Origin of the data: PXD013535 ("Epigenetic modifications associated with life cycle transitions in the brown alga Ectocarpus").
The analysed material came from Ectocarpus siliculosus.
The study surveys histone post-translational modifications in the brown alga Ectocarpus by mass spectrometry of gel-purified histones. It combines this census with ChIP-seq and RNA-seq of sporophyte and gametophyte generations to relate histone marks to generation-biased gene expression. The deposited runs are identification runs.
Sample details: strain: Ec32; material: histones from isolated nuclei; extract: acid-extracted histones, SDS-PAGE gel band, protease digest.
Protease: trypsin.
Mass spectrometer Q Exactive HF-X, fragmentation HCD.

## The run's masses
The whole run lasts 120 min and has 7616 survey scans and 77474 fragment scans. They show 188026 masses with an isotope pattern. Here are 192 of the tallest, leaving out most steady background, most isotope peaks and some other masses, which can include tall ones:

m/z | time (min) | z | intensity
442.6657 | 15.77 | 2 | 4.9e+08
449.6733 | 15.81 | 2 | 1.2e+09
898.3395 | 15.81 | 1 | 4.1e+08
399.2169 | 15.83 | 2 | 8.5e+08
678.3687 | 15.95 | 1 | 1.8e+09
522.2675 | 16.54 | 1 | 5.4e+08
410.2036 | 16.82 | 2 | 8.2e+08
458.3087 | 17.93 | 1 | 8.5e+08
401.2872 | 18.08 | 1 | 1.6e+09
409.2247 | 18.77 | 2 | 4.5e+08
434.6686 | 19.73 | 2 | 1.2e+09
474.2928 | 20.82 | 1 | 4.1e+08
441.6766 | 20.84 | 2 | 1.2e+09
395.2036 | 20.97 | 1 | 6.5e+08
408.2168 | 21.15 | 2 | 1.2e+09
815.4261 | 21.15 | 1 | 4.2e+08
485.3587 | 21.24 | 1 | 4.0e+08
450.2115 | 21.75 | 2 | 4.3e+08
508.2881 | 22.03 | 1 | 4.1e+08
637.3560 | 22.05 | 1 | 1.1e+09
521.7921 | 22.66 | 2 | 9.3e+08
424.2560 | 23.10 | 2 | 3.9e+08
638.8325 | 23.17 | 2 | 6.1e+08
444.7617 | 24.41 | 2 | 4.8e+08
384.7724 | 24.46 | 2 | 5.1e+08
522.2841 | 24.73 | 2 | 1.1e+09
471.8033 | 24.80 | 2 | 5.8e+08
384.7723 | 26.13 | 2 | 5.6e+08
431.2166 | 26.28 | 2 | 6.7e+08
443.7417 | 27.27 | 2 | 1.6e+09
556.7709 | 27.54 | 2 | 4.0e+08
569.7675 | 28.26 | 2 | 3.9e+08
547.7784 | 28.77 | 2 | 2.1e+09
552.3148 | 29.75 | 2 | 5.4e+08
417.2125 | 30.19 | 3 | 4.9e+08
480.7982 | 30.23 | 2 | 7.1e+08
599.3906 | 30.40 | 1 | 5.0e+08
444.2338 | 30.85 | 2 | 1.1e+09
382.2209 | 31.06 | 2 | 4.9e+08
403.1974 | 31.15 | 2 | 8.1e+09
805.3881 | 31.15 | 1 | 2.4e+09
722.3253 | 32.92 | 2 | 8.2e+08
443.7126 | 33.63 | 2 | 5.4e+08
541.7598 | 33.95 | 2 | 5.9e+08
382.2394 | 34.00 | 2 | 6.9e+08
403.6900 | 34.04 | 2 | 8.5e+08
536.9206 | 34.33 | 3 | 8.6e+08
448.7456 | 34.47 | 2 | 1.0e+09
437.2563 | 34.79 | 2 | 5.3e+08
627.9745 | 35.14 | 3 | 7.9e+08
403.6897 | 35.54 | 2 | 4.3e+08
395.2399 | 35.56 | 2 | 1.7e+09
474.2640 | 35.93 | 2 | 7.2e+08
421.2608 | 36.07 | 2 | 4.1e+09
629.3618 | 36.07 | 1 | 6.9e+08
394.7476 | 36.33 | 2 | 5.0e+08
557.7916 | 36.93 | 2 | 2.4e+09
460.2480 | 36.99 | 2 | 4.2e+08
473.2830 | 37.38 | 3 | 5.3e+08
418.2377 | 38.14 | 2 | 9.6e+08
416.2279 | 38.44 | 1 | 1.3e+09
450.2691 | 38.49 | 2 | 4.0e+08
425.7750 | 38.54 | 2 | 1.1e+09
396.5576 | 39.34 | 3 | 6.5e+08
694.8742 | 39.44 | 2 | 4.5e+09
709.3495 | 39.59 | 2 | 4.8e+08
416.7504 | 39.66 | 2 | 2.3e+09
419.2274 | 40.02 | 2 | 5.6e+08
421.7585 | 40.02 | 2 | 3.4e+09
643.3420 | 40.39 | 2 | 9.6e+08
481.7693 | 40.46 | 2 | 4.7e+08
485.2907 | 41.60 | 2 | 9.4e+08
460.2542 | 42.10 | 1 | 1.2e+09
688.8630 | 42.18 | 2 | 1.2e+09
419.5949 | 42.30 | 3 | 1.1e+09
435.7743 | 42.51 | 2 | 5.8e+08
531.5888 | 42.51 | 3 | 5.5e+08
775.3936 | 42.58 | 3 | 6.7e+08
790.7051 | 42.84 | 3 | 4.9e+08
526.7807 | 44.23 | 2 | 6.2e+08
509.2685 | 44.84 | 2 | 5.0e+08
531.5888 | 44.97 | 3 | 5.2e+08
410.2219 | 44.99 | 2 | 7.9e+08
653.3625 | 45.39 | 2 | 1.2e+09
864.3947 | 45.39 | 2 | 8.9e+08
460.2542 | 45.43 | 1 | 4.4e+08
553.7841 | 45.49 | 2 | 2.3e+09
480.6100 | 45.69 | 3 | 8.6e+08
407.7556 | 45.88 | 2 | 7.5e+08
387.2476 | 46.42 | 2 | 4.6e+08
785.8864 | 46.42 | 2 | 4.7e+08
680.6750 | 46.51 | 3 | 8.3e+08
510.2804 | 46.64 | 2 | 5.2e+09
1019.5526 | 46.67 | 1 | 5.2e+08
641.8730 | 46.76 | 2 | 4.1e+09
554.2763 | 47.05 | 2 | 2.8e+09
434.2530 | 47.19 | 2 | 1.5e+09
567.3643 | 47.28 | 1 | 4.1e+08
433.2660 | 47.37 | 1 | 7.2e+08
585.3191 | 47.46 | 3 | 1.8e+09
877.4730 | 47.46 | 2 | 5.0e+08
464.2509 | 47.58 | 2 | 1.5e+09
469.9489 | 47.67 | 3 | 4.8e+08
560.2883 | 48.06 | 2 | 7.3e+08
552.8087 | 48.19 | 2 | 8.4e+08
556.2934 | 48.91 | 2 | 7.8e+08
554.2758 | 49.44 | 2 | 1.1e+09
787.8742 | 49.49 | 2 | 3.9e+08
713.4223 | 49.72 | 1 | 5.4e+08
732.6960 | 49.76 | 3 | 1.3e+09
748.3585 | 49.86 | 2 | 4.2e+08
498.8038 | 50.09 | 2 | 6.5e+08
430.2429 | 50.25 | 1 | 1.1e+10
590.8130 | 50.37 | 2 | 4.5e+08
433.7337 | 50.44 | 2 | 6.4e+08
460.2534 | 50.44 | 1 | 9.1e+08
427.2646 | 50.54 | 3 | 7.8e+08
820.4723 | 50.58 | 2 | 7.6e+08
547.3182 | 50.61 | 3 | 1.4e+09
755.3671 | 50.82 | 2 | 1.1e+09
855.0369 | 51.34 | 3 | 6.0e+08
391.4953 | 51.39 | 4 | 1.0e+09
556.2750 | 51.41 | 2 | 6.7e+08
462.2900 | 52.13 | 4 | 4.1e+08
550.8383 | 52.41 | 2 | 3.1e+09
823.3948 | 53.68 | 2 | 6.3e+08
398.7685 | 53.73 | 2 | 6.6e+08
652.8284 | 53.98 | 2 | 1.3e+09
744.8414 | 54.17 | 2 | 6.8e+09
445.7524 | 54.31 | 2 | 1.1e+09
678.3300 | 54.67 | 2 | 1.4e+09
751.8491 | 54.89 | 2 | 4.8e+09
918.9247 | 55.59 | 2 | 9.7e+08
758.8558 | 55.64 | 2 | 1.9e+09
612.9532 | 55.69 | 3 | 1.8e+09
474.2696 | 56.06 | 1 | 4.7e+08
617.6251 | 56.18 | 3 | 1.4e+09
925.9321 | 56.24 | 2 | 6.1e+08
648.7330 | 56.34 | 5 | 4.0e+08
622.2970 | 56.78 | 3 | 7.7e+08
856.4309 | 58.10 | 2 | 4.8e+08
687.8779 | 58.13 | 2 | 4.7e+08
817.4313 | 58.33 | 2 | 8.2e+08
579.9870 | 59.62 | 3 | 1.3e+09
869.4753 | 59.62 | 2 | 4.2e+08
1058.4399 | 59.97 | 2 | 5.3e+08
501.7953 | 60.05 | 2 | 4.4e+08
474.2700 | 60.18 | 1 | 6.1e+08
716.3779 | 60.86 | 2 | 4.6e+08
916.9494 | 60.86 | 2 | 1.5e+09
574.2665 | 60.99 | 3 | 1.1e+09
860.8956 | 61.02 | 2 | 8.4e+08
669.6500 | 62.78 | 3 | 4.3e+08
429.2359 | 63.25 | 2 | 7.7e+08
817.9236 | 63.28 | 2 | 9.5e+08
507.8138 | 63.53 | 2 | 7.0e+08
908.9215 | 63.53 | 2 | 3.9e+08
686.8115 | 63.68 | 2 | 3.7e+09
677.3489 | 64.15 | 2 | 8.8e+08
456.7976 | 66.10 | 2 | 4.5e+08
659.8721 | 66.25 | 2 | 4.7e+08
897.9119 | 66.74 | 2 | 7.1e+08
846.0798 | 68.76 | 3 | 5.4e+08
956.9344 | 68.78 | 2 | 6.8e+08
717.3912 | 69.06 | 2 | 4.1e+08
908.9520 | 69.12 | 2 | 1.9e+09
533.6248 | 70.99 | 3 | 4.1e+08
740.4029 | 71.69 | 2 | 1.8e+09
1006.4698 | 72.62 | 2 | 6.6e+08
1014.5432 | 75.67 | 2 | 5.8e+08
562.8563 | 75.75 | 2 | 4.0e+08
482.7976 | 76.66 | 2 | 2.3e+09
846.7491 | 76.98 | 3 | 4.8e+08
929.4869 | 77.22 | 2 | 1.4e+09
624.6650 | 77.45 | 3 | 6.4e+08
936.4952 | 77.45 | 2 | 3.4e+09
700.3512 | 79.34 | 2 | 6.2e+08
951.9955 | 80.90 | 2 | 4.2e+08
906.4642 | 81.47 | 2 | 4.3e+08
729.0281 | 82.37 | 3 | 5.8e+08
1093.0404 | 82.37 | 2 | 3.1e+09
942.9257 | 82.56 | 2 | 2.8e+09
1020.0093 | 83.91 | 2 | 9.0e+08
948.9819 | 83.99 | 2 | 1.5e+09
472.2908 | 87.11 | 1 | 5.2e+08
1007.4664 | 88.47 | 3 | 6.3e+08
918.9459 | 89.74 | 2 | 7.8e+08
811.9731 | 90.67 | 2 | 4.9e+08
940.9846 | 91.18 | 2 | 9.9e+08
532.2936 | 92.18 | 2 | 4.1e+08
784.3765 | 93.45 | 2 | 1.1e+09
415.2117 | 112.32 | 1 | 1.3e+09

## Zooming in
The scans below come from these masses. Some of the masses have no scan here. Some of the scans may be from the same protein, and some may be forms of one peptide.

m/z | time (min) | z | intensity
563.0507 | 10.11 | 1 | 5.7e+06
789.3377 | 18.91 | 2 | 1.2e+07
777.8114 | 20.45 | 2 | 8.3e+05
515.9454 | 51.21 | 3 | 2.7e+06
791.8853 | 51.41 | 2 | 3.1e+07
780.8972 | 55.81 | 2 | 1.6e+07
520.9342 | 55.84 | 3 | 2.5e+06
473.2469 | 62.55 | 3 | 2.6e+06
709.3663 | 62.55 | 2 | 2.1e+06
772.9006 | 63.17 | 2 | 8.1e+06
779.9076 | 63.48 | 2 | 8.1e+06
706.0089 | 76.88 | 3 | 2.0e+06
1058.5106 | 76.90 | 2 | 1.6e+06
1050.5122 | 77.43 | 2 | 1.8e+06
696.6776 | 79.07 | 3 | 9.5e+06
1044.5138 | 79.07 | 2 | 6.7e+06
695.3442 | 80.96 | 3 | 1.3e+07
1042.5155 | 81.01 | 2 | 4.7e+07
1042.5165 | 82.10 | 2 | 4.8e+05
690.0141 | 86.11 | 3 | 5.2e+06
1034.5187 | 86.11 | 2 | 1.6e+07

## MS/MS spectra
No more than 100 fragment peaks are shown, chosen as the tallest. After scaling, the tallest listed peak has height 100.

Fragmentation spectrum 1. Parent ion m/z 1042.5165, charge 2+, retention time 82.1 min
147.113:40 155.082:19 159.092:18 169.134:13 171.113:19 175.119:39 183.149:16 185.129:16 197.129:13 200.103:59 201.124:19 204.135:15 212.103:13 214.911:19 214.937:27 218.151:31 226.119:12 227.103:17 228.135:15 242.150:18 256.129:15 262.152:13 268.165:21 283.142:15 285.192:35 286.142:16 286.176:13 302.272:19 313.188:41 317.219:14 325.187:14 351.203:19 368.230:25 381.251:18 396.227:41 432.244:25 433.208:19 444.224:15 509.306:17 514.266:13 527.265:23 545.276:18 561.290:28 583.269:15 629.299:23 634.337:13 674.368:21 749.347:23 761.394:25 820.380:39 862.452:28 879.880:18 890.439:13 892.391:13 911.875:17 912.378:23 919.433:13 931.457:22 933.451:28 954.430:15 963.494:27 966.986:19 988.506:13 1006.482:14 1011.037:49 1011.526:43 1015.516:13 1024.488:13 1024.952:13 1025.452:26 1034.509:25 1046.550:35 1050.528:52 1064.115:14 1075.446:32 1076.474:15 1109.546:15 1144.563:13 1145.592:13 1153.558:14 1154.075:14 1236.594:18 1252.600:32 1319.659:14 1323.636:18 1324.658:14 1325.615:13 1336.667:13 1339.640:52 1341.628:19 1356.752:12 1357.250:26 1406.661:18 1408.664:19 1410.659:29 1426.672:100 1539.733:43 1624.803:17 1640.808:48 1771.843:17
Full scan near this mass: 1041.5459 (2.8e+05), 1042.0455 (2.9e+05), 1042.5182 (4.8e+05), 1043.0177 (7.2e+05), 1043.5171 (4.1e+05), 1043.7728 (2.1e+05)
Ions assigned: 147.11 -> y_1+, 218.15 -> y_2+, 317.22 -> y_3+, 432.24 -> y_4+, 561.29 -> y_5+, 674.37 -> y_6+, 761.39 -> y_7+, 862.45 -> y_8+, 963.49 -> y_9+, 1050.53 -> y_10+, 1252.60 -> y_11+, 1339.64 -> y_12+, 1426.67 -> y_13+, 1539.73 -> y_14+, 1640.81 -> y_15+, 1771.84 -> y_16+, 200.10 -> b_3+, 313.19 -> b_4+, 444.22 -> b_5+, 545.28 -> b_6+, 1034.51 -> b_10+, 1323.64 -> b_13+, 1410.66 -> b_14+, 201.12 -> y_2-NH3+, 1408.66 -> y_13-H2O+, 527.27 -> b_6-H2O+, 285.19 -> a_4+, 242.15 -> int GAL, 286.14 -> int DVA, 159.09 -> imm(W)
Possible peptides:
* AGALMTLSSW[Oxidation]STTSLEDVAK - 99%

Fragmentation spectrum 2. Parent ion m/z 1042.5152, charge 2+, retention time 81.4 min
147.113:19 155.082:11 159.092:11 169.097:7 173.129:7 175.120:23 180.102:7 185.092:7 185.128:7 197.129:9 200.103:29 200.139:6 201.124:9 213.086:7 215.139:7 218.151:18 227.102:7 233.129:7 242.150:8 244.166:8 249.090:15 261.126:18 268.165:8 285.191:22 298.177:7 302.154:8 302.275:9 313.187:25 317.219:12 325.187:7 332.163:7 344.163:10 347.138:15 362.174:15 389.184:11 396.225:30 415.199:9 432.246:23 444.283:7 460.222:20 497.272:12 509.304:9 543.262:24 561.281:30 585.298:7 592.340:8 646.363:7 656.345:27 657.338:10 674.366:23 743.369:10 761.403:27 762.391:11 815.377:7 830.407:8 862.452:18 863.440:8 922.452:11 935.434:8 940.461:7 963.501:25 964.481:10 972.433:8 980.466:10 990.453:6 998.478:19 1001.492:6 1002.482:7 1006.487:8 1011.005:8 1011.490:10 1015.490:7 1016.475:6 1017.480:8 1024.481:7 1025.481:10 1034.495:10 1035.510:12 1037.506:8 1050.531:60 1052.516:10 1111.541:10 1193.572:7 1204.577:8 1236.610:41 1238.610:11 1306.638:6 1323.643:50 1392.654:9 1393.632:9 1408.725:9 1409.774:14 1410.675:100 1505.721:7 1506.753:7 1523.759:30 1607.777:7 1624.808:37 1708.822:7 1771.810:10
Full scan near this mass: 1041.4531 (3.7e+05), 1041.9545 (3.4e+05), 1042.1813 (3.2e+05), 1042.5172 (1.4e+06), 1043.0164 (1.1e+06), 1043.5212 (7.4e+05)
Same precursor as scan 1. A modification may sit on another residue here, which would move the fragments between the two sites. Shared peaks include scan 1's y_1+, y_2+, y_3+, y_4+, y_7+, y_8+, y_9+ and y_10+.
Ions assigned: 147.11 -> y_1+, 218.15 -> y_2+, 317.22 -> y_3+, 432.25 -> y_4+, 761.40 -> y_7+, 862.45 -> y_8+, 963.50 -> y_9+, 1050.53 -> y_10+, 1236.61 -> y_11+, 762.39 -> y_14++, 1624.81 -> y_15+, 200.10 -> b_3+, 313.19 -> b_4+, 460.22 -> b_5+, 1034.50 -> b_10+, 1323.64 -> b_13+, 1410.68 -> b_14+, 1523.76 -> b_15+, 200.14 -> y_2-H2O+, 201.12 -> y_2-NH3+, 657.34 -> y_6-NH3+, 1393.63 -> y_13-NH3+, 1506.75 -> y_14-NH3+, 1607.78 -> y_15-NH3+, 998.48 -> y_19-NH3++, 396.23 -> b_5-CH4SO+, 497.27 -> b_6-CH4SO+, 543.26 -> b_6-H2O+, 656.35 -> b_7-H2O+, 743.37 -> b_8-H2O+, 830.41 -> b_9-H2O+, 1016.48 -> b_10-H2O+, 1204.58 -> b_12-H2O+, 1392.65 -> b_14-H2O+, 1505.72 -> b_15-H2O+, 285.19 -> a_4+, 185.13 -> int AL, 197.13 -> int TL-H2O, 215.14 -> int TL, 242.15 -> int GAL, 249.09 -> int M[Oxidation]T, 261.13 -> int LM[Oxidation], 332.16 -> int ALM[Oxidation], 344.16 -> int LM[Oxidation]T-H2O, 362.17 -> int LM[Oxidation]T, 389.18 -> int GALM[Oxidation], 159.09 -> imm(W)
Possible peptides:
* AGALM[Oxidation]TLSSWSTTSLEDVAK - 99%

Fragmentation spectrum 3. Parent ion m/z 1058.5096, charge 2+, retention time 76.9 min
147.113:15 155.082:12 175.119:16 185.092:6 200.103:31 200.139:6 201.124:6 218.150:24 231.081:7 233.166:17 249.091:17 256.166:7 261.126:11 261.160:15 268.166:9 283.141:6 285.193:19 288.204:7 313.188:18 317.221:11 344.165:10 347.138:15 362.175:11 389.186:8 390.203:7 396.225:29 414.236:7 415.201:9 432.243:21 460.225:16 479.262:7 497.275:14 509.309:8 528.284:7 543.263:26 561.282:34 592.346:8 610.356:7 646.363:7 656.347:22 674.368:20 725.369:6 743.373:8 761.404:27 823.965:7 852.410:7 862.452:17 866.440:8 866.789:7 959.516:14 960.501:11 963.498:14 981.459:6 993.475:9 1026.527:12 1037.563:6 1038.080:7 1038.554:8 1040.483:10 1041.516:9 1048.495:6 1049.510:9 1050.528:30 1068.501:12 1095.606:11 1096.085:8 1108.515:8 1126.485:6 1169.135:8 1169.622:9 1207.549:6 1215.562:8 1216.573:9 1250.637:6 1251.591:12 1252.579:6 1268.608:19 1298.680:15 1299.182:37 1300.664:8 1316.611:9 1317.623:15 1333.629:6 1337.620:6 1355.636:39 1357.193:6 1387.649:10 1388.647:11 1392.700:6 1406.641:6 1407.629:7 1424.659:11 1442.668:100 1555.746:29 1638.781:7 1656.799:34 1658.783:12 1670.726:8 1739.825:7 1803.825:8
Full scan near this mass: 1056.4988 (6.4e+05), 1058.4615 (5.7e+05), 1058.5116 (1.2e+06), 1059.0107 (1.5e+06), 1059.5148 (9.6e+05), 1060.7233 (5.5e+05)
Compared with scan 1, the neutral mass is about 31.99 Da heavier. The peaks in common include scan 1's y_3+, y_4+, y_5+, y_6+, y_7+, y_8+, y_9+ and y_10+. Moved by the same mass: that scan's b_13+ to 1355.64, b_14+ to 1442.67, y_16+ to 1803.83.
Ions assigned: 147.11 -> y_1+, 218.15 -> y_2+, 317.22 -> y_3+, 432.24 -> y_4+, 561.28 -> y_5+, 674.37 -> y_6+, 761.40 -> y_7+, 862.45 -> y_8+, 963.50 -> y_9+, 1050.53 -> y_10+, 1268.61 -> y_11+, 1656.80 -> y_15+, 1803.83 -> y_16+, 200.10 -> b_3+, 313.19 -> b_4+, 460.23 -> b_5+, 1355.64 -> b_13+, 1442.67 -> b_14+, 1555.75 -> b_15+, 200.14 -> y_2-H2O+, 201.12 -> y_2-NH3+, 414.24 -> y_4-H2O+, 1251.59 -> y_11-NH3+, 1638.78 -> y_15-H2O+, 396.23 -> b_5-CH4SO+, 497.28 -> b_6-CH4SO+, 543.26 -> b_6-H2O+, 610.36 -> b_7-CH4SO+, 656.35 -> b_7-H2O+, 743.37 -> b_8-H2O+, 1048.50 -> b_10-H2O+, 1337.62 -> b_13-H2O+, 1424.66 -> b_14-H2O+, 285.19 -> a_4+, 1049.51 -> precursor-H2O++, 231.08 -> int M[Oxidation]T-H2O, 249.09 -> int M[Oxidation]T, 261.13 -> int LM[Oxidation], 344.17 -> int LM[Oxidation]T-H2O, 362.18 -> int LM[Oxidation]T, 389.19 -> int GALM[Oxidation]
Possible peptides:
* AGALM[Oxidation]TLSSW[Dioxidation]STTSLEDVAK - 90%

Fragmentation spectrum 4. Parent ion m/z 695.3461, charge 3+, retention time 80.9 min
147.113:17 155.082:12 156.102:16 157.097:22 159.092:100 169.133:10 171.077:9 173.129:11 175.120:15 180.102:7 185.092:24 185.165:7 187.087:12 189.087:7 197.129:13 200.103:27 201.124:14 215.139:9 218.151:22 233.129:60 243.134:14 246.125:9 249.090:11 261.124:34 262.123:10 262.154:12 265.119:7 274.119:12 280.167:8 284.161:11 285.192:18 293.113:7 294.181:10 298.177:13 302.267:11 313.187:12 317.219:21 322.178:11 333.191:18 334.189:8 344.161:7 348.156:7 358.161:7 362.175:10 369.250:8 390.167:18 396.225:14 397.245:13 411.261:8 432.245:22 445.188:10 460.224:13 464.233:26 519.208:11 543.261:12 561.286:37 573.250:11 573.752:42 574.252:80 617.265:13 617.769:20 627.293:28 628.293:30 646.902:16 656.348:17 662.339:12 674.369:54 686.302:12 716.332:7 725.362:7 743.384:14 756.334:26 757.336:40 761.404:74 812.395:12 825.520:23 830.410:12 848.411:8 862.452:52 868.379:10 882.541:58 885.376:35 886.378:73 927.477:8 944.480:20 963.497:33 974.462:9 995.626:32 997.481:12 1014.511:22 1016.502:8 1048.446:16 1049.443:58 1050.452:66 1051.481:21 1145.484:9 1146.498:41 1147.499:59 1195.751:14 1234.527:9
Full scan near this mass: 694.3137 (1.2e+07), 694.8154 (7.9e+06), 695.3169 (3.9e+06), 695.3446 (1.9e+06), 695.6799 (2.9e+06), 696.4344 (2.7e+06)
The same neutral mass as scan 2, at another charge and at about the same time. Shared peaks include scan 2's b_5+, y_1+, y_2+, y_3+, y_4+, y_7+, y_8+ and y_9+.
Ions assigned: 147.11 -> y_1+, 218.15 -> y_2+, 317.22 -> y_3+, 432.25 -> y_4+, 561.29 -> y_5+, 674.37 -> y_6+, 761.40 -> y_7+, 862.45 -> y_8+, 963.50 -> y_9+, 200.10 -> b_3+, 313.19 -> b_4+, 460.22 -> b_5+, 848.41 -> b_9+, 201.12 -> y_2-NH3+, 396.23 -> b_5-CH4SO+, 543.26 -> b_6-H2O+, 656.35 -> b_7-H2O+, 830.41 -> b_9-H2O+, 285.19 -> a_4+, 358.16 -> int LED, 362.18 -> int LM[Oxidation]T, 159.09 -> imm(W)
Possible peptides:
* AGALM[Oxidation]TLSSWSTTSLEDVAK - 99%

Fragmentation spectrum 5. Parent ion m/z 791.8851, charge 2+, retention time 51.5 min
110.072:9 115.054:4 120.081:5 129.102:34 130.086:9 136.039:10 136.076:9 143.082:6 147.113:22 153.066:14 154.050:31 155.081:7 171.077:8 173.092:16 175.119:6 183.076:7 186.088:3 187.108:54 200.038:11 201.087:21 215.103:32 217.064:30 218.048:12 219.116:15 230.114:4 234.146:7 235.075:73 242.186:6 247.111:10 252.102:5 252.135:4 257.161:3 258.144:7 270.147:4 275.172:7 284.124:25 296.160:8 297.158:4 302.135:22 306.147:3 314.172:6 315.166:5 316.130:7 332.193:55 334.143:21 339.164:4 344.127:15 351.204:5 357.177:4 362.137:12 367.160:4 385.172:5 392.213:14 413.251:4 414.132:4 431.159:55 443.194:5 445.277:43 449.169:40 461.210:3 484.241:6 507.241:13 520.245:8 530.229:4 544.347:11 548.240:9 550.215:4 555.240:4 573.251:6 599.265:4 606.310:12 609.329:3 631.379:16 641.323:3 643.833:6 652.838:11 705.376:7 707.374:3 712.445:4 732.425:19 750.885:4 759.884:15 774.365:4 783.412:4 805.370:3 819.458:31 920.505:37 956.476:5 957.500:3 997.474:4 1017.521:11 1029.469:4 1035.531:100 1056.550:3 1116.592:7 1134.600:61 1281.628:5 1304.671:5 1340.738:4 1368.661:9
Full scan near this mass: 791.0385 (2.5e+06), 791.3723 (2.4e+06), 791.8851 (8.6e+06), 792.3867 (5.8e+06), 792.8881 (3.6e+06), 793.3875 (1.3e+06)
Ions assigned: 147.11 -> y_1+, 275.17 -> y_2+, 332.19 -> y_3+, 445.28 -> y_4+, 544.35 -> y_5+, 631.38 -> y_6+, 732.43 -> y_7+, 819.46 -> y_8+, 920.51 -> y_9+, 1035.53 -> y_10+, 1134.60 -> y_11+, 1281.63 -> y_12+, 641.32 -> y_12++, 1368.66 -> y_13+, 215.10 -> b_2+, 302.14 -> b_3+, 449.17 -> b_4+, 548.24 -> b_5+, 129.10 -> y_1-H2O+, 130.09 -> y_1-NH3+, 257.16 -> y_2-H2O+, 258.14 -> y_2-NH3+, 315.17 -> y_3-NH3+, 1017.52 -> y_10-H2O+, 1116.59 -> y_11-H2O+, 1304.67 -> y_13-CH4SO+, 284.12 -> b_3-H2O+, 385.17 -> b_4-CH4SO+, 431.16 -> b_4-H2O+, 484.24 -> b_5-CH4SO+, 530.23 -> b_5-H2O+, 599.27 -> b_6-CH4SO+, 187.11 -> a_2+, 520.25 -> a_5+, 759.88 -> precursor-CH4SO++, 186.09 -> int GQ, 217.06 -> int SM[Oxidation]-H2O, 219.12 -> int M[Oxidation]V-CO, 235.08 -> int SM[Oxidation], 247.11 -> int M[Oxidation]V, 316.13 -> int VSM[Oxidation]-H2O, 334.14 -> int VSM[Oxidation], 362.14 -> int M[Oxidation]VD
Possible peptides:
* DVSM[Oxidation]VDTSTSVLGQK - 99%

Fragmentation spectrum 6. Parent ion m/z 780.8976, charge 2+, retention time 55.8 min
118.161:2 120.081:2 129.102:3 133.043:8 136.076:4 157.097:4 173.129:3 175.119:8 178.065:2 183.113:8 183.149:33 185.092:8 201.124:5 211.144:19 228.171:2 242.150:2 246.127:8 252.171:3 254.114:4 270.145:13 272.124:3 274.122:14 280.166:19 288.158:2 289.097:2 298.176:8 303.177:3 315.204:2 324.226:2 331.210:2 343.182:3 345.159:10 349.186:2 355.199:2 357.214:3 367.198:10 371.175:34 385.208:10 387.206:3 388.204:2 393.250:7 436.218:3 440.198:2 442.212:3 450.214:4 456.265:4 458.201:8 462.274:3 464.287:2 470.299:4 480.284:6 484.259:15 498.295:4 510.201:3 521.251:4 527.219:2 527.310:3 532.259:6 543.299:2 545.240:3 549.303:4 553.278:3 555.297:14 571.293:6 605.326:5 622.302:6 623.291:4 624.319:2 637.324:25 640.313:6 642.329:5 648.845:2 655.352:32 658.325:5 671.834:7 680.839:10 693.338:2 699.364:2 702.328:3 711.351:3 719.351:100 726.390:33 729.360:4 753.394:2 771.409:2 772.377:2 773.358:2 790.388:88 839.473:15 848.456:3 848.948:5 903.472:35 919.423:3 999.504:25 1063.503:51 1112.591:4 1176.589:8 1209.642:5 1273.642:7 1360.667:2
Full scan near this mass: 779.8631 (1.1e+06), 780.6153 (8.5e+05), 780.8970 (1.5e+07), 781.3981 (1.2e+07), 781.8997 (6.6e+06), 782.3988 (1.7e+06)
Ions assigned: 175.12 -> y_1+, 303.18 -> y_2+, 450.21 -> y_3+, 521.25 -> y_4+, 622.30 -> y_5+, 719.35 -> y_6+, 790.39 -> y_7+, 903.47 -> y_8+, 1063.50 -> y_9+, 532.26 -> y_9++, 1176.59 -> y_10+, 1273.64 -> y_11+, 637.32 -> y_11++, 1360.67 -> y_12+, 680.84 -> y_12++, 201.12 -> b_2+, 288.16 -> b_3+, 385.21 -> b_4+, 498.30 -> b_5+, 658.33 -> b_6+, 771.41 -> b_7+, 655.35 -> y_6-CH4SO+, 702.33 -> y_6-NH3+, 726.39 -> y_7-CH4SO+, 773.36 -> y_7-NH3+, 839.47 -> y_8-CH4SO+, 999.50 -> y_9-CH4SO+, 1112.59 -> y_10-CH4SO+, 1209.64 -> y_11-CH4SO+, 605.33 -> y_11-CH4SO++, 648.85 -> y_12-CH4SO++, 671.83 -> y_12-H2O++, 183.11 -> b_2-H2O+, 270.15 -> b_3-H2O+, 367.20 -> b_4-H2O+, 480.28 -> b_5-H2O+, 640.31 -> b_6-H2O+, 753.39 -> b_7-H2O+, 173.13 -> a_2+, 357.21 -> a_4+, 470.30 -> a_5+, 157.10 -> int SP-CO, 183.15 -> int PI-CO, 185.09 -> int SP, 211.14 -> int PI, 246.13 -> int IC[Carbamidomethyl]-CO, 254.11 -> int SSP-H2O, 272.12 -> int SSP, 274.12 -> int IC[Carbamidomethyl], 280.17 -> int SPI-H2O, 298.18 -> int SPI, 345.16 -> int C[Carbamidomethyl]IA, 371.18 -> int PIC[Carbamidomethyl], 387.21 -> int IC[Carbamidomethyl]I, 442.21 -> int C[Carbamidomethyl]IAP, 484.26 -> int PIC[Carbamidomethyl]I, 545.24 -> int PTAM[Oxidation]Q, 555.30 -> int PIC[Carbamidomethyl]IA, 133.04 -> imm(C(cam))
Possible peptides:
* ISSPIC[Carbamidomethyl]IAPTAM[Oxidation]QR - 99%

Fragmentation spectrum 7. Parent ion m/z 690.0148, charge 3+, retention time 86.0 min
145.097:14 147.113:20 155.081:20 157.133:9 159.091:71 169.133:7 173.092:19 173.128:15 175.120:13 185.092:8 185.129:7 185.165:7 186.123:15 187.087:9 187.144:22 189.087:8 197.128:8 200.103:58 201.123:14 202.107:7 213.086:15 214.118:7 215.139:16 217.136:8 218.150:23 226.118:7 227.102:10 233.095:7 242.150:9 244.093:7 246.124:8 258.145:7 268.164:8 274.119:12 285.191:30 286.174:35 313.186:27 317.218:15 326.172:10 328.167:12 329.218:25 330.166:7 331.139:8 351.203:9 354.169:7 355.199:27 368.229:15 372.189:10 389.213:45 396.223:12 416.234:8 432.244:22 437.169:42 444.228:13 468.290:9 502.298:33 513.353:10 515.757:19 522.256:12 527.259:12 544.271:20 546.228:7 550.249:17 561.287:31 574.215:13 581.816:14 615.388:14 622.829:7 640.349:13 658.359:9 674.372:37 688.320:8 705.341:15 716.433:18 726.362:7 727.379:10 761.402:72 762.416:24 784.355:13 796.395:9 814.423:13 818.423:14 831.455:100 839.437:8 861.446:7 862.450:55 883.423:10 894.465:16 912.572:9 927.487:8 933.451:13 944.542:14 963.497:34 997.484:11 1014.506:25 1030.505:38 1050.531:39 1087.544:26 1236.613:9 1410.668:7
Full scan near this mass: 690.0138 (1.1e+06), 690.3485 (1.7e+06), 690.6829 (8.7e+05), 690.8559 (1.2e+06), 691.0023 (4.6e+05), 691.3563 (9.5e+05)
Against scan 2, the neutral mass is about 15.99 Da lighter. Recurring here: that scan's y_2+, y_3+, y_4+, y_7+, y_8+, y_9+, y_10+ and y_11+. Shifted by that mass: that scan's b_5+ to 444.23.
Ions assigned: 147.11 -> y_1+, 218.15 -> y_2+, 317.22 -> y_3+, 432.24 -> y_4+, 561.29 -> y_5+, 674.37 -> y_6+, 761.40 -> y_7+, 862.45 -> y_8+, 963.50 -> y_9+, 1050.53 -> y_10+, 1236.61 -> y_11+, 1410.67 -> y_13+, 200.10 -> b_3+, 313.19 -> b_4+, 444.23 -> b_5+, 658.36 -> b_7+, 201.12 -> y_2-NH3+, 527.26 -> b_6-H2O+, 640.35 -> b_7-H2O+, 727.38 -> b_8-H2O+, 285.19 -> a_4+, 416.23 -> a_5+, 242.15 -> int GAL, 330.17 -> int SLE, 159.09 -> imm(W)
Possible peptides:
* AGALMTLSSWSTTSLEDVAK - 99%
Apparently also in the isolation window: VTQGC[Carbamidomethyl]FSFLPDLSDDQIK (3+, m/z 690.67): 705.34 -> y_6+, 818.42 -> y_7+, 933.45 -> y_8+, 1030.51 -> y_9+

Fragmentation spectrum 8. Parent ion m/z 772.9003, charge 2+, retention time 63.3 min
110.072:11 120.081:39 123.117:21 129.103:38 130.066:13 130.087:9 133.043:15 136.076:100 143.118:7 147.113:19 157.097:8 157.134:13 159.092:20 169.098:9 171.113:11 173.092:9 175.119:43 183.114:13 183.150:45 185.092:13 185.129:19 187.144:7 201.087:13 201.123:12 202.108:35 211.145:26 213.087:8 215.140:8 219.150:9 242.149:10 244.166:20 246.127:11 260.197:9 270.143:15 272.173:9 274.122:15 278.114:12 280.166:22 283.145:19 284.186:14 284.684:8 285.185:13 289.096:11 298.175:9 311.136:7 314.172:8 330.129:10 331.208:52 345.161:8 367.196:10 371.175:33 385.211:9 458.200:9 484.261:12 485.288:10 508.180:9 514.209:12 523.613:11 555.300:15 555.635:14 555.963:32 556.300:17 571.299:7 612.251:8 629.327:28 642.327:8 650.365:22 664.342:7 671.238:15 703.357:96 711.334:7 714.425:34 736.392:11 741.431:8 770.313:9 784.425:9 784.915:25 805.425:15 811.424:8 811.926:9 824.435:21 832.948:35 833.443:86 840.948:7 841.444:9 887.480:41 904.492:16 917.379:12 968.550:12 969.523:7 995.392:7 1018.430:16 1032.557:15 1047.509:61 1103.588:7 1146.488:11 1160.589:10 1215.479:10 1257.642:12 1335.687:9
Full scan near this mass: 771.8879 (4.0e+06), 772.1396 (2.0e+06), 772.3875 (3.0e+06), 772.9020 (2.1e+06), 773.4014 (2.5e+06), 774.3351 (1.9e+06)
Compared with scan 6, this peptide measures about 15.99 Da lighter. Shared peaks include scan 6's b_2+, b_4+ and y_1+. Shifted by that mass: that scan's y_6+ to 703.36, y_8+ to 887.48, y_9+ to 1047.51, y_10+ to 1160.59, y_11+ to 1257.64.
Ions assigned: 175.12 -> y_1+, 703.36 -> y_6+, 887.48 -> y_8+, 1047.51 -> y_9+, 1160.59 -> y_10+, 1257.64 -> y_11+, 629.33 -> y_11++, 201.12 -> b_2+, 385.21 -> b_4+, 183.11 -> b_2-H2O+, 270.14 -> b_3-H2O+, 367.20 -> b_4-H2O+, 824.44 -> b_8-H2O+, 280.17 -> int SPI-H2O, 298.18 -> int SPI, 345.16 -> int C[Carbamidomethyl]IA, 371.18 -> int PIC[Carbamidomethyl], 484.26 -> int PIC[Carbamidomethyl]I, 555.30 -> int PIC[Carbamidomethyl]IA, 133.04 -> imm(C(cam))
Possible peptides:
* ISSPIC[Carbamidomethyl]IAPTAMQR - 99%
Apparently also in the isolation window: IAEEAGAVAVM[Oxidation]ALER (2+, m/z 773.40): 185.13 -> b_2+, 314.17 -> b_3+, 805.43 -> y_7+, 904.49 -> y_8+, 1032.56 -> y_10+, 1103.59 -> y_11+

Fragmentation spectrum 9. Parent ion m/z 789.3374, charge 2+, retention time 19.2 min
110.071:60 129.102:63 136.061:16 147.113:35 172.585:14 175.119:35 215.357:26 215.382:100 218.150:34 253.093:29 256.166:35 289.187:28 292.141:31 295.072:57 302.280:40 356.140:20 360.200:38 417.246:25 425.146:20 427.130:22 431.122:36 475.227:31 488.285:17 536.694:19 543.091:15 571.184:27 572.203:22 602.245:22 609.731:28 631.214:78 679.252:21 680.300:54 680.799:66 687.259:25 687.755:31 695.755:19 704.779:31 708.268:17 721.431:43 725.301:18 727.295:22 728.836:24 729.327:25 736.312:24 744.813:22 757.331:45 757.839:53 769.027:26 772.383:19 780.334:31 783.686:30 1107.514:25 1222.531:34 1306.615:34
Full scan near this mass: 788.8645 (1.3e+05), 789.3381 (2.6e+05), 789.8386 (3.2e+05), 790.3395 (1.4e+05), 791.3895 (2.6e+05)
Ions assigned: none
Possible peptides: unknown

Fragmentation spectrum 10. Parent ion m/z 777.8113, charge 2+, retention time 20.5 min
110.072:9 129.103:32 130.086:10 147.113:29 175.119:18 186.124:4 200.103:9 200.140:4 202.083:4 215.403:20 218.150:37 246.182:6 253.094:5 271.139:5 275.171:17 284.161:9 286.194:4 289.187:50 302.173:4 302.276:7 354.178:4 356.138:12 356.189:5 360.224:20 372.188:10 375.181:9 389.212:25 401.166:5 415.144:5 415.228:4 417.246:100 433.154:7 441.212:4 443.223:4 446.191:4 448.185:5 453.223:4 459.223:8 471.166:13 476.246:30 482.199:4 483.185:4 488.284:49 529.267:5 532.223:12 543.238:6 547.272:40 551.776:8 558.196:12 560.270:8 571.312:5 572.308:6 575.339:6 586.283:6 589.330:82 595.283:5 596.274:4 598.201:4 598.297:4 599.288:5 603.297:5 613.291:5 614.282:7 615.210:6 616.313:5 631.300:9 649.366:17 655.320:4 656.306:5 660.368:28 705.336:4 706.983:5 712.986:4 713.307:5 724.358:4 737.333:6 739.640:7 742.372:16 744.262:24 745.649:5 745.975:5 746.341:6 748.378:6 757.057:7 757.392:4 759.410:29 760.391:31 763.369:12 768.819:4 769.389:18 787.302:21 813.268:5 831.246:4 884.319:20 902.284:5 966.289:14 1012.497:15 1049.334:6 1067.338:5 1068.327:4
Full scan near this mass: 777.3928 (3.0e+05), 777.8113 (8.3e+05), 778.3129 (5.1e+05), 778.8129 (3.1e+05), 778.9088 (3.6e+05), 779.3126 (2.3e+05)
Ions assigned: 147.11 -> y_1+, 218.15 -> y_2+, 289.19 -> y_3+, 360.22 -> y_4+, 417.25 -> y_5+, 488.28 -> y_6+, 589.33 -> y_7+, 660.37 -> y_8+, 356.14 -> b_3+, 471.17 -> b_4+, 558.20 -> b_5+, 744.26 -> b_7+, 966.29 -> b_9+, 1067.34 -> b_10+, 598.20 -> b_12++, 129.10 -> y_1-H2O+, 130.09 -> y_1-NH3+, 200.14 -> y_2-H2O+, 572.31 -> y_7-NH3+, 1049.33 -> b_10-H2O+, 200.10 -> int AGA, 253.09 -> int HD, 271.14 -> int AGAA, 110.07 -> imm(H)
Possible peptides:
* M[Oxidation]AHDSGEC[Trioxidation]ATAGAAAK - 70%
* MAH[Oxidation]DSGEC[Trioxidation]ATAGAAAK - 20%

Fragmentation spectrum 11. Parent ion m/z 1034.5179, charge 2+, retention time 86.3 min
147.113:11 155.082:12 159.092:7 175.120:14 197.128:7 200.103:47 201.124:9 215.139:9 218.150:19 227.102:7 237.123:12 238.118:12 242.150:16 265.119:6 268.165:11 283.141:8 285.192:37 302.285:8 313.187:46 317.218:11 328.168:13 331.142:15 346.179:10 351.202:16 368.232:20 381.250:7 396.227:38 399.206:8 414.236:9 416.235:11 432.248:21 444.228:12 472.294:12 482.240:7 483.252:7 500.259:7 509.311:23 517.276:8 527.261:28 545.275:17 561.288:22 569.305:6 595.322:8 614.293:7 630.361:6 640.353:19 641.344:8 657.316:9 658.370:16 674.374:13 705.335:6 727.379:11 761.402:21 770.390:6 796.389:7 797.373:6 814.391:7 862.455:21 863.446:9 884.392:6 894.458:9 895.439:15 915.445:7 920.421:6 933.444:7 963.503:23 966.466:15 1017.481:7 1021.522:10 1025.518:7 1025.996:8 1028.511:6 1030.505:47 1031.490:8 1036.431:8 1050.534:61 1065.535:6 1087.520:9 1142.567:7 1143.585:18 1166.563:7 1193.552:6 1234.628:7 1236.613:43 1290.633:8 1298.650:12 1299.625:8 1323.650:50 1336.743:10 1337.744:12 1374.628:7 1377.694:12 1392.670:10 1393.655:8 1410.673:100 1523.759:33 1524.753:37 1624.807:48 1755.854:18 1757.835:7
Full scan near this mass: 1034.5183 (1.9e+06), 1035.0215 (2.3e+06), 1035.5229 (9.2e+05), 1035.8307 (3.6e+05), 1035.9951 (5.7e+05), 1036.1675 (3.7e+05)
The same neutral mass as scan 7, in a different charge state and at about the same time. Shared peaks include that scan's y_5+, y_6+, y_7+, y_8+, y_9+, y_10+, y_11+ and y_13+.
Ions assigned: 147.11 -> y_1+, 218.15 -> y_2+, 317.22 -> y_3+, 432.25 -> y_4+, 561.29 -> y_5+, 674.37 -> y_6+, 761.40 -> y_7+, 862.46 -> y_8+, 963.50 -> y_9+, 1050.53 -> y_10+, 1236.61 -> y_11+, 1323.65 -> y_12+, 1410.67 -> y_13+, 1523.76 -> y_14+, 1624.81 -> y_15+, 1755.85 -> y_16+, 200.10 -> b_3+, 313.19 -> b_4+, 444.23 -> b_5+, 545.28 -> b_6+, 201.12 -> y_2-NH3+, 414.24 -> y_4-H2O+, 1392.67 -> y_13-H2O+, 1393.66 -> y_13-NH3+, 527.26 -> b_6-H2O+, 640.35 -> b_7-H2O+, 727.38 -> b_8-H2O+, 1087.52 -> b_11-H2O+, 285.19 -> a_4+, 416.24 -> a_5+, 1025.52 -> precursor-H2O++, 1026.00 -> precursor-NH3++, 197.13 -> int TL-H2O, 215.14 -> int TL, 242.15 -> int GAL, 328.17 -> int LMT-H2O, 346.18 -> int LMT, 159.09 -> imm(W)
Possible peptides:
* AGALMTLSSWSTTSLEDVAK - 99%
Apparently also in the isolation window: VTQGC[Carbamidomethyl]FSFLPDLSDDQIK (2+, m/z 1035.50): 1030.51 -> y_9+, 1143.59 -> y_10+, 1377.69 -> y_12+, 1524.75 -> y_13+

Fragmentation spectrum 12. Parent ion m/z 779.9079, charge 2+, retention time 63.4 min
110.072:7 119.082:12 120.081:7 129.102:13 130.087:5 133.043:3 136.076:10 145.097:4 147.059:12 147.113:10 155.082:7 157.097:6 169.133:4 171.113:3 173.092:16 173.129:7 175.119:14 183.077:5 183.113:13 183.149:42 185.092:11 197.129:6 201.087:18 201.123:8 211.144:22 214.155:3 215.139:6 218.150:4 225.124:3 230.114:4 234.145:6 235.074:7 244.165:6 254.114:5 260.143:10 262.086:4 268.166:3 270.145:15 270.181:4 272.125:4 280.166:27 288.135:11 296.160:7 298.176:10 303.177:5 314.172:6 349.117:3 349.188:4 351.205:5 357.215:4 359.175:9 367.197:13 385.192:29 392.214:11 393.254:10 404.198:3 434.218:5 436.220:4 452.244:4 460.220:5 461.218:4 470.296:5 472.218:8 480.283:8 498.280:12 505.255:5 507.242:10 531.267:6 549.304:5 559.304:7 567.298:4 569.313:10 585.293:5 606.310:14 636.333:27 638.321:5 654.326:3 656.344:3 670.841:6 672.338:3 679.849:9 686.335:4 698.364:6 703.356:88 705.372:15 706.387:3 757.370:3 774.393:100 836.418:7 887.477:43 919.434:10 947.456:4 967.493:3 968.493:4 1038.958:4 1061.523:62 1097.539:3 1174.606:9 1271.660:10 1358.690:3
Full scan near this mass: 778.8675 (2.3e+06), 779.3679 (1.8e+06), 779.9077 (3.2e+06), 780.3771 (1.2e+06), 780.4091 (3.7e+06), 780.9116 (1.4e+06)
Against scan 8, the neutral mass is about 14.02 Da heavier. Recurring here: that scan's b_2+, y_1+, y_6+ and y_8+. Moved by the same mass, divided by the ion's charge: that scan's y_9+ to 1061.52, y_10+ to 1174.61, y_11+ to 1271.66, y_11++ to 636.33.
Ions assigned: 175.12 -> y_1+, 303.18 -> y_2+, 434.22 -> y_3+, 505.26 -> y_4+, 703.36 -> y_6+, 774.39 -> y_7+, 887.48 -> y_8+, 1061.52 -> y_9+, 531.27 -> y_9++, 1174.61 -> y_10+, 1271.66 -> y_11+, 636.33 -> y_11++, 1358.69 -> y_12+, 679.85 -> y_12++, 201.12 -> b_2+, 672.34 -> b_6+, 686.34 -> y_6-NH3+, 757.37 -> y_7-NH3+, 670.84 -> y_12-H2O++, 183.11 -> b_2-H2O+, 270.15 -> b_3-H2O+, 367.20 -> b_4-H2O+, 480.28 -> b_5-H2O+, 654.33 -> b_6-H2O+, 173.13 -> a_2+, 145.10 -> int TA-CO, 155.08 -> int TA-H2O, 157.10 -> int SP-CO, 173.09 -> int TA, 183.15 -> int PI-CO, 185.09 -> int SP, 211.14 -> int PI, 254.11 -> int SSP-H2O, 260.14 -> int IC[Propionamide]-CO, 272.13 -> int SSP, 280.17 -> int SPI-H2O, 288.14 -> int IC[Propionamide], 298.18 -> int SPI, 359.18 -> int C[Propionamide]IA, 385.19 -> int PIC[Propionamide], 569.31 -> int PIC[Propionamide]IA
Possible peptides:
* ISSPIC[Propionamide]IAPTAMQR - 90%

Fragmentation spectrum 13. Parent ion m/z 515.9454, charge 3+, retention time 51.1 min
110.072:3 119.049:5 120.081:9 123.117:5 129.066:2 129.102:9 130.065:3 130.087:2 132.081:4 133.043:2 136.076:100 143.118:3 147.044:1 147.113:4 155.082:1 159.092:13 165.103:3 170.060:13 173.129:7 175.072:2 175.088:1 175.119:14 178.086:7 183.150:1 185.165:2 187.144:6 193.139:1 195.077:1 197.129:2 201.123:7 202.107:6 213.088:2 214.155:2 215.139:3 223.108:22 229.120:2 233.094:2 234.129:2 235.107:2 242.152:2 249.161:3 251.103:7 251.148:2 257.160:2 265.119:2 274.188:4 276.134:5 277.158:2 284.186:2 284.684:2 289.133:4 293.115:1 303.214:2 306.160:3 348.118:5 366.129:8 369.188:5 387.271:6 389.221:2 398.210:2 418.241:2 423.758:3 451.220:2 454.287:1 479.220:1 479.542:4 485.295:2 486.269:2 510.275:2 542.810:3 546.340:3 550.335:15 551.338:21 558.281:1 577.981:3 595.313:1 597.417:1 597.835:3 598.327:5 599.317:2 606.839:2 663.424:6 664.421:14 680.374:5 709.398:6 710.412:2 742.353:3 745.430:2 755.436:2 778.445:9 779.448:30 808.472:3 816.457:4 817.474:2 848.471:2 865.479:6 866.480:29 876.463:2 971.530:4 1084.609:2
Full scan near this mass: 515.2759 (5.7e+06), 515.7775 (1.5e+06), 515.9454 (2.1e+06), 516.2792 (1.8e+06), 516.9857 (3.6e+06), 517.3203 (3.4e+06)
Ions assigned: 147.11 -> y_1+, 303.21 -> y_2+, 418.24 -> y_3+, 546.34 -> y_4+, 709.40 -> y_5+, 808.47 -> y_6+, 971.53 -> y_7+, 486.27 -> y_7++, 1084.61 -> y_8+, 542.81 -> y_8++, 606.84 -> y_9++, 680.37 -> y_10++, 129.10 -> y_1-H2O+, 130.09 -> y_1-NH3+, 597.84 -> y_9-H2O++, 598.33 -> y_9-NH3++, 306.16 -> a_2+, 510.28 -> precursor-NH3+++, 120.08 -> imm(F), 136.08 -> imm(Y), 159.09 -> imm(W)
Possible peptides:
* WFQLYVYKDRK - 99%
Apparently also in the isolation window: YSDIYIVR (2+, m/z 514.77): 175.12 -> y_1+, 251.10 -> b_2+, 274.19 -> y_2+, 366.13 -> b_3+, 387.27 -> y_3+, 550.34 -> y_4+, 778.45 -> y_6+, 865.48 -> y_7+

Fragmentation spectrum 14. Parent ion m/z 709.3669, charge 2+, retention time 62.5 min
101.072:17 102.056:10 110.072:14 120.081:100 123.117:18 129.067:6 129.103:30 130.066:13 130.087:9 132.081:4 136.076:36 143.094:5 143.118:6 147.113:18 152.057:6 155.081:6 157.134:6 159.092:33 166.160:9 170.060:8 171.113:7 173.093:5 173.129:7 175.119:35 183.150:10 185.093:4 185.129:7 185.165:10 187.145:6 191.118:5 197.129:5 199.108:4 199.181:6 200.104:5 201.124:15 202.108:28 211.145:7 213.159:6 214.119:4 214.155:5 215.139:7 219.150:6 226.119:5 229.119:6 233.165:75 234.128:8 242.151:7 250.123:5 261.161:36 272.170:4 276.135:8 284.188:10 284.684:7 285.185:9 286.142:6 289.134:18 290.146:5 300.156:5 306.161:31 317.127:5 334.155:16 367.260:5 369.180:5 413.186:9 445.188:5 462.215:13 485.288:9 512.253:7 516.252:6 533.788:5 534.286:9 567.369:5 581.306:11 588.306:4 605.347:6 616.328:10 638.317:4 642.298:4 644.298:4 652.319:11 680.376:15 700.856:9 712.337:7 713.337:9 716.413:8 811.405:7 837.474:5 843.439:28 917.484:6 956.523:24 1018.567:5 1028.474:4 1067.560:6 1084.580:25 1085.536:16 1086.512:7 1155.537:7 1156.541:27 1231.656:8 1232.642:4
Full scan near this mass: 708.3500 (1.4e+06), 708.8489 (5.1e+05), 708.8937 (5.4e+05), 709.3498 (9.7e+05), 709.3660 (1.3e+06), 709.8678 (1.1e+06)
Compared with scan 13, this peptide measures about 128.10 Da lighter. Moved by the same mass: scan 13's y_2+ to 175.12 (y_1+ here), y_3+ to 290.15 (y_2+ here), y_5+ to 581.31 (y_4+ here), y_6+ to 680.38 (y_5+ here), y_7+ to 843.44 (y_6+ here).
Ions assigned: 175.12 -> y_1+, 290.15 -> y_2+, 581.31 -> y_4+, 680.38 -> y_5+, 843.44 -> y_6+, 956.52 -> y_7+, 1084.58 -> y_8+, 1231.66 -> y_9+, 616.33 -> y_9++, 334.16 -> b_2+, 462.22 -> b_3+, 1067.56 -> y_8-NH3+, 533.79 -> y_8-H2O++, 534.29 -> y_8-NH3++, 445.19 -> b_3-NH3+, 306.16 -> a_2+, 700.86 -> precursor-NH3++, 101.07 -> imm(Q), 120.08 -> imm(F), 136.08 -> imm(Y), 159.09 -> imm(W)
Possible peptides:
* WFQLYVYKDR - 99%

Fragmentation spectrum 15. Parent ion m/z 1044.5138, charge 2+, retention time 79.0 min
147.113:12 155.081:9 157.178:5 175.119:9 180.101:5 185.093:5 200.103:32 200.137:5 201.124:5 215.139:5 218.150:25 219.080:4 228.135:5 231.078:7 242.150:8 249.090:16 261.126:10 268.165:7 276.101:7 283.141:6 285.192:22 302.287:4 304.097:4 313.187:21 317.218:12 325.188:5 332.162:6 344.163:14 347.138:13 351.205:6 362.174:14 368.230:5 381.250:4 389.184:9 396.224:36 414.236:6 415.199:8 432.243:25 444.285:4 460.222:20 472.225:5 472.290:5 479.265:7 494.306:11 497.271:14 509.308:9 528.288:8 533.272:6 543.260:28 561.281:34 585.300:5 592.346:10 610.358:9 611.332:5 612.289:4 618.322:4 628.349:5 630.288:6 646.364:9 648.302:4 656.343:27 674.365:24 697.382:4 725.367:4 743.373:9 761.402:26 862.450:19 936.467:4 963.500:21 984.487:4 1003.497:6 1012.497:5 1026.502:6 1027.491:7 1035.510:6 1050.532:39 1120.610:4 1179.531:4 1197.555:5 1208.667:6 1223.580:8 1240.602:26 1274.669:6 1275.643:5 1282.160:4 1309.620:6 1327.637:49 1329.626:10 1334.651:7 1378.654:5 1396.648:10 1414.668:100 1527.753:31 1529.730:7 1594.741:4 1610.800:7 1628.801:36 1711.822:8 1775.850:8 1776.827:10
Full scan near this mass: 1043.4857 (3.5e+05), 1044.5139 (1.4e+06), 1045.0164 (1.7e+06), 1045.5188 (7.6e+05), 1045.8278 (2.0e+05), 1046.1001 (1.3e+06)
Relative to scan 1, the neutral mass is about 3.99 Da heavier. The peaks in common include scan 1's y_1+, y_2+, y_3+, y_4+, y_7+, y_8+, y_9+ and y_10+. Moved by the same mass: that scan's y_16+ to 1775.85.
Ions assigned: 147.11 -> y_1+, 218.15 -> y_2+, 317.22 -> y_3+, 432.24 -> y_4+, 761.40 -> y_7+, 862.45 -> y_8+, 963.50 -> y_9+, 1050.53 -> y_10+, 1240.60 -> y_11+, 1628.80 -> y_15+, 1775.85 -> y_16+, 200.10 -> b_3+, 313.19 -> b_4+, 460.22 -> b_5+, 201.12 -> y_2-NH3+, 414.24 -> y_4-H2O+, 1223.58 -> y_11-NH3+, 612.29 -> y_11-NH3++, 1610.80 -> y_15-H2O+, 396.22 -> b_5-CH4SO+, 497.27 -> b_6-CH4SO+, 543.26 -> b_6-H2O+, 610.36 -> b_7-CH4SO+, 656.34 -> b_7-H2O+, 743.37 -> b_8-H2O+, 1309.62 -> b_13-H2O+, 1396.65 -> b_14-H2O+, 285.19 -> a_4+, 1035.51 -> precursor-H2O++, 215.14 -> int TL, 231.08 -> int M[Oxidation]T-H2O, 242.15 -> int GAL, 249.09 -> int M[Oxidation]T, 261.13 -> int LM[Oxidation], 332.16 -> int ALM[Oxidation], 344.16 -> int LM[Oxidation]T-H2O, 362.17 -> int LM[Oxidation]T, 389.18 -> int GALM[Oxidation]
Possible peptides:
* AGALM[Oxidation]TLSSW[Trp->Kynurenin]STTSLEDVAK - 90%

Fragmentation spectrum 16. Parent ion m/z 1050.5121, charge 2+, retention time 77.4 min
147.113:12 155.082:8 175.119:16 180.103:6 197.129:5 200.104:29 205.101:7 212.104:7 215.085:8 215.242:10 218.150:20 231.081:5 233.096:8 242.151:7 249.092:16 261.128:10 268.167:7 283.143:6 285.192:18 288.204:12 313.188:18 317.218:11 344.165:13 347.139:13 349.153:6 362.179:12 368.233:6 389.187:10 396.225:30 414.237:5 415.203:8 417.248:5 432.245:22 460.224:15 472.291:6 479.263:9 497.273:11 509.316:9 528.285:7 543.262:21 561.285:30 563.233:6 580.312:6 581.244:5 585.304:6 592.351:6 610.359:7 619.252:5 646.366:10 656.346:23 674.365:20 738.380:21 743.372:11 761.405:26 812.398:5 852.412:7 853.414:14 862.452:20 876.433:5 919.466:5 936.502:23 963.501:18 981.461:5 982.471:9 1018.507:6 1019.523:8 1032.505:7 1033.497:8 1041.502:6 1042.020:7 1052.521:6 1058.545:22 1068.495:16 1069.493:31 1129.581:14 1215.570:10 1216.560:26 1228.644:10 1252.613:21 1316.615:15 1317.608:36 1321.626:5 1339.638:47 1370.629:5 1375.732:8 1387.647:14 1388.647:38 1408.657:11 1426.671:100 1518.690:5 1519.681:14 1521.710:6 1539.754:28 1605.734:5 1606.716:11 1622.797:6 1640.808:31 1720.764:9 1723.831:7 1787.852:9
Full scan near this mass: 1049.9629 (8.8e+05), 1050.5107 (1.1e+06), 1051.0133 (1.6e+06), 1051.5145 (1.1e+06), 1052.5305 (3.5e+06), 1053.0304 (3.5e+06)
Relative to scan 1, this peptide measures about 15.99 Da heavier. Shared peaks include that scan's y_3+, y_4+, y_5+, y_7+, y_8+, y_9+, y_11+ and y_15+. Shifted by that mass: that scan's b_5+ to 460.22, b_13+ to 1339.64, b_14+ to 1426.67, y_16+ to 1787.85.
Ions assigned: 147.11 -> y_1+, 218.15 -> y_2+, 317.22 -> y_3+, 432.25 -> y_4+, 561.29 -> y_5+, 761.41 -> y_7+, 862.45 -> y_8+, 963.50 -> y_9+, 1252.61 -> y_11+, 1640.81 -> y_15+, 1787.85 -> y_16+, 200.10 -> b_3+, 313.19 -> b_4+, 460.22 -> b_5+, 674.37 -> b_7+, 1339.64 -> b_13+, 1426.67 -> b_14+, 1539.75 -> b_15+, 414.24 -> y_4-H2O+, 1033.50 -> y_10-NH3+, 1622.80 -> y_15-H2O+, 812.40 -> y_15-NH3++, 396.23 -> b_5-CH4SO+, 497.27 -> b_6-CH4SO+, 543.26 -> b_6-H2O+, 610.36 -> b_7-CH4SO+, 656.35 -> b_7-H2O+, 743.37 -> b_8-H2O+, 1321.63 -> b_13-H2O+, 1408.66 -> b_14-H2O+, 1521.71 -> b_15-H2O+, 285.19 -> a_4+, 646.37 -> a_7+, 1041.50 -> precursor-H2O++, 231.08 -> int M[Oxidation]T-H2O, 242.15 -> int GAL, 249.09 -> int M[Oxidation]T, 261.13 -> int LM[Oxidation], 344.17 -> int LM[Oxidation]T-H2O, 362.18 -> int LM[Oxidation]T, 389.19 -> int GALM[Oxidation]
Possible peptides:
* AGALM[Oxidation]TLSSW[Oxidation]STTSLEDVAK - 75%

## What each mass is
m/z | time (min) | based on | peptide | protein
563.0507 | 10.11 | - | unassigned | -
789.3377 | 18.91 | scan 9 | unassigned | -
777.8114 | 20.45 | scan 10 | M[Oxidation]AHDSGEC[Trioxidation]ATAGAAAK (site uncertain) | GOX
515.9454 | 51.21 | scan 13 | WFQLYVYKDRK | GOX
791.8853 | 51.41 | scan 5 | DVSM[Oxidation]VDTSTSVLGQK | GOX
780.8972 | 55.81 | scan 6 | ISSPIC[Carbamidomethyl]IAPTAM[Oxidation]QR | GOX
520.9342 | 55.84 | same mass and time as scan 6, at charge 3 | ISSPIC[Carbamidomethyl]IAPTAM[Oxidation]QR | GOX
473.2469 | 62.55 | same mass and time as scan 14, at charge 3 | WFQLYVYKDR | GOX
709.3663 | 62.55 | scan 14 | WFQLYVYKDR | GOX
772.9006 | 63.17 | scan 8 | ISSPIC[Carbamidomethyl]IAPTAMQR | GOX
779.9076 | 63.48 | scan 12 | ISSPIC[Propionamide]IAPTAMQR | GOX
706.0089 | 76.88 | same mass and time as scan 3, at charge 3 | AGALM[Oxidation]TLSSW[Dioxidation]STTSLEDVAK | GOX
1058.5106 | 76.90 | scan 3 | AGALM[Oxidation]TLSSW[Dioxidation]STTSLEDVAK | GOX
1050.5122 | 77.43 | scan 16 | AGALM[Oxidation]TLSSW[Oxidation]STTSLEDVAK (uncertain) | GOX, if the peptide is right
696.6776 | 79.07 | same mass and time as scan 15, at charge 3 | AGALM[Oxidation]TLSSW[Trp->Kynurenin]STTSLEDVAK | GOX
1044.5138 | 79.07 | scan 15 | AGALM[Oxidation]TLSSW[Trp->Kynurenin]STTSLEDVAK | GOX
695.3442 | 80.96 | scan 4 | AGALM[Oxidation]TLSSWSTTSLEDVAK | GOX
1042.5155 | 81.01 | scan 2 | AGALM[Oxidation]TLSSWSTTSLEDVAK | GOX
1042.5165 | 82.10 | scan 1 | AGALMTLSSW[Oxidation]STTSLEDVAK | GOX
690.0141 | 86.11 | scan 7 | AGALMTLSSWSTTSLEDVAK | GOX
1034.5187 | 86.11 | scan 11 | AGALMTLSSWSTTSLEDVAK | GOX

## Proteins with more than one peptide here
- Scans 1, 2, 3, 4, 5, 6, 7, 8, 10, 11, 12, 13, 14 and 15: 6 peptides of Glycolate Oxidase (GOX, D8LDI6). These scans cover residues 77-141 and 150-160 of its 394 residues. Scan 16 may belong here too.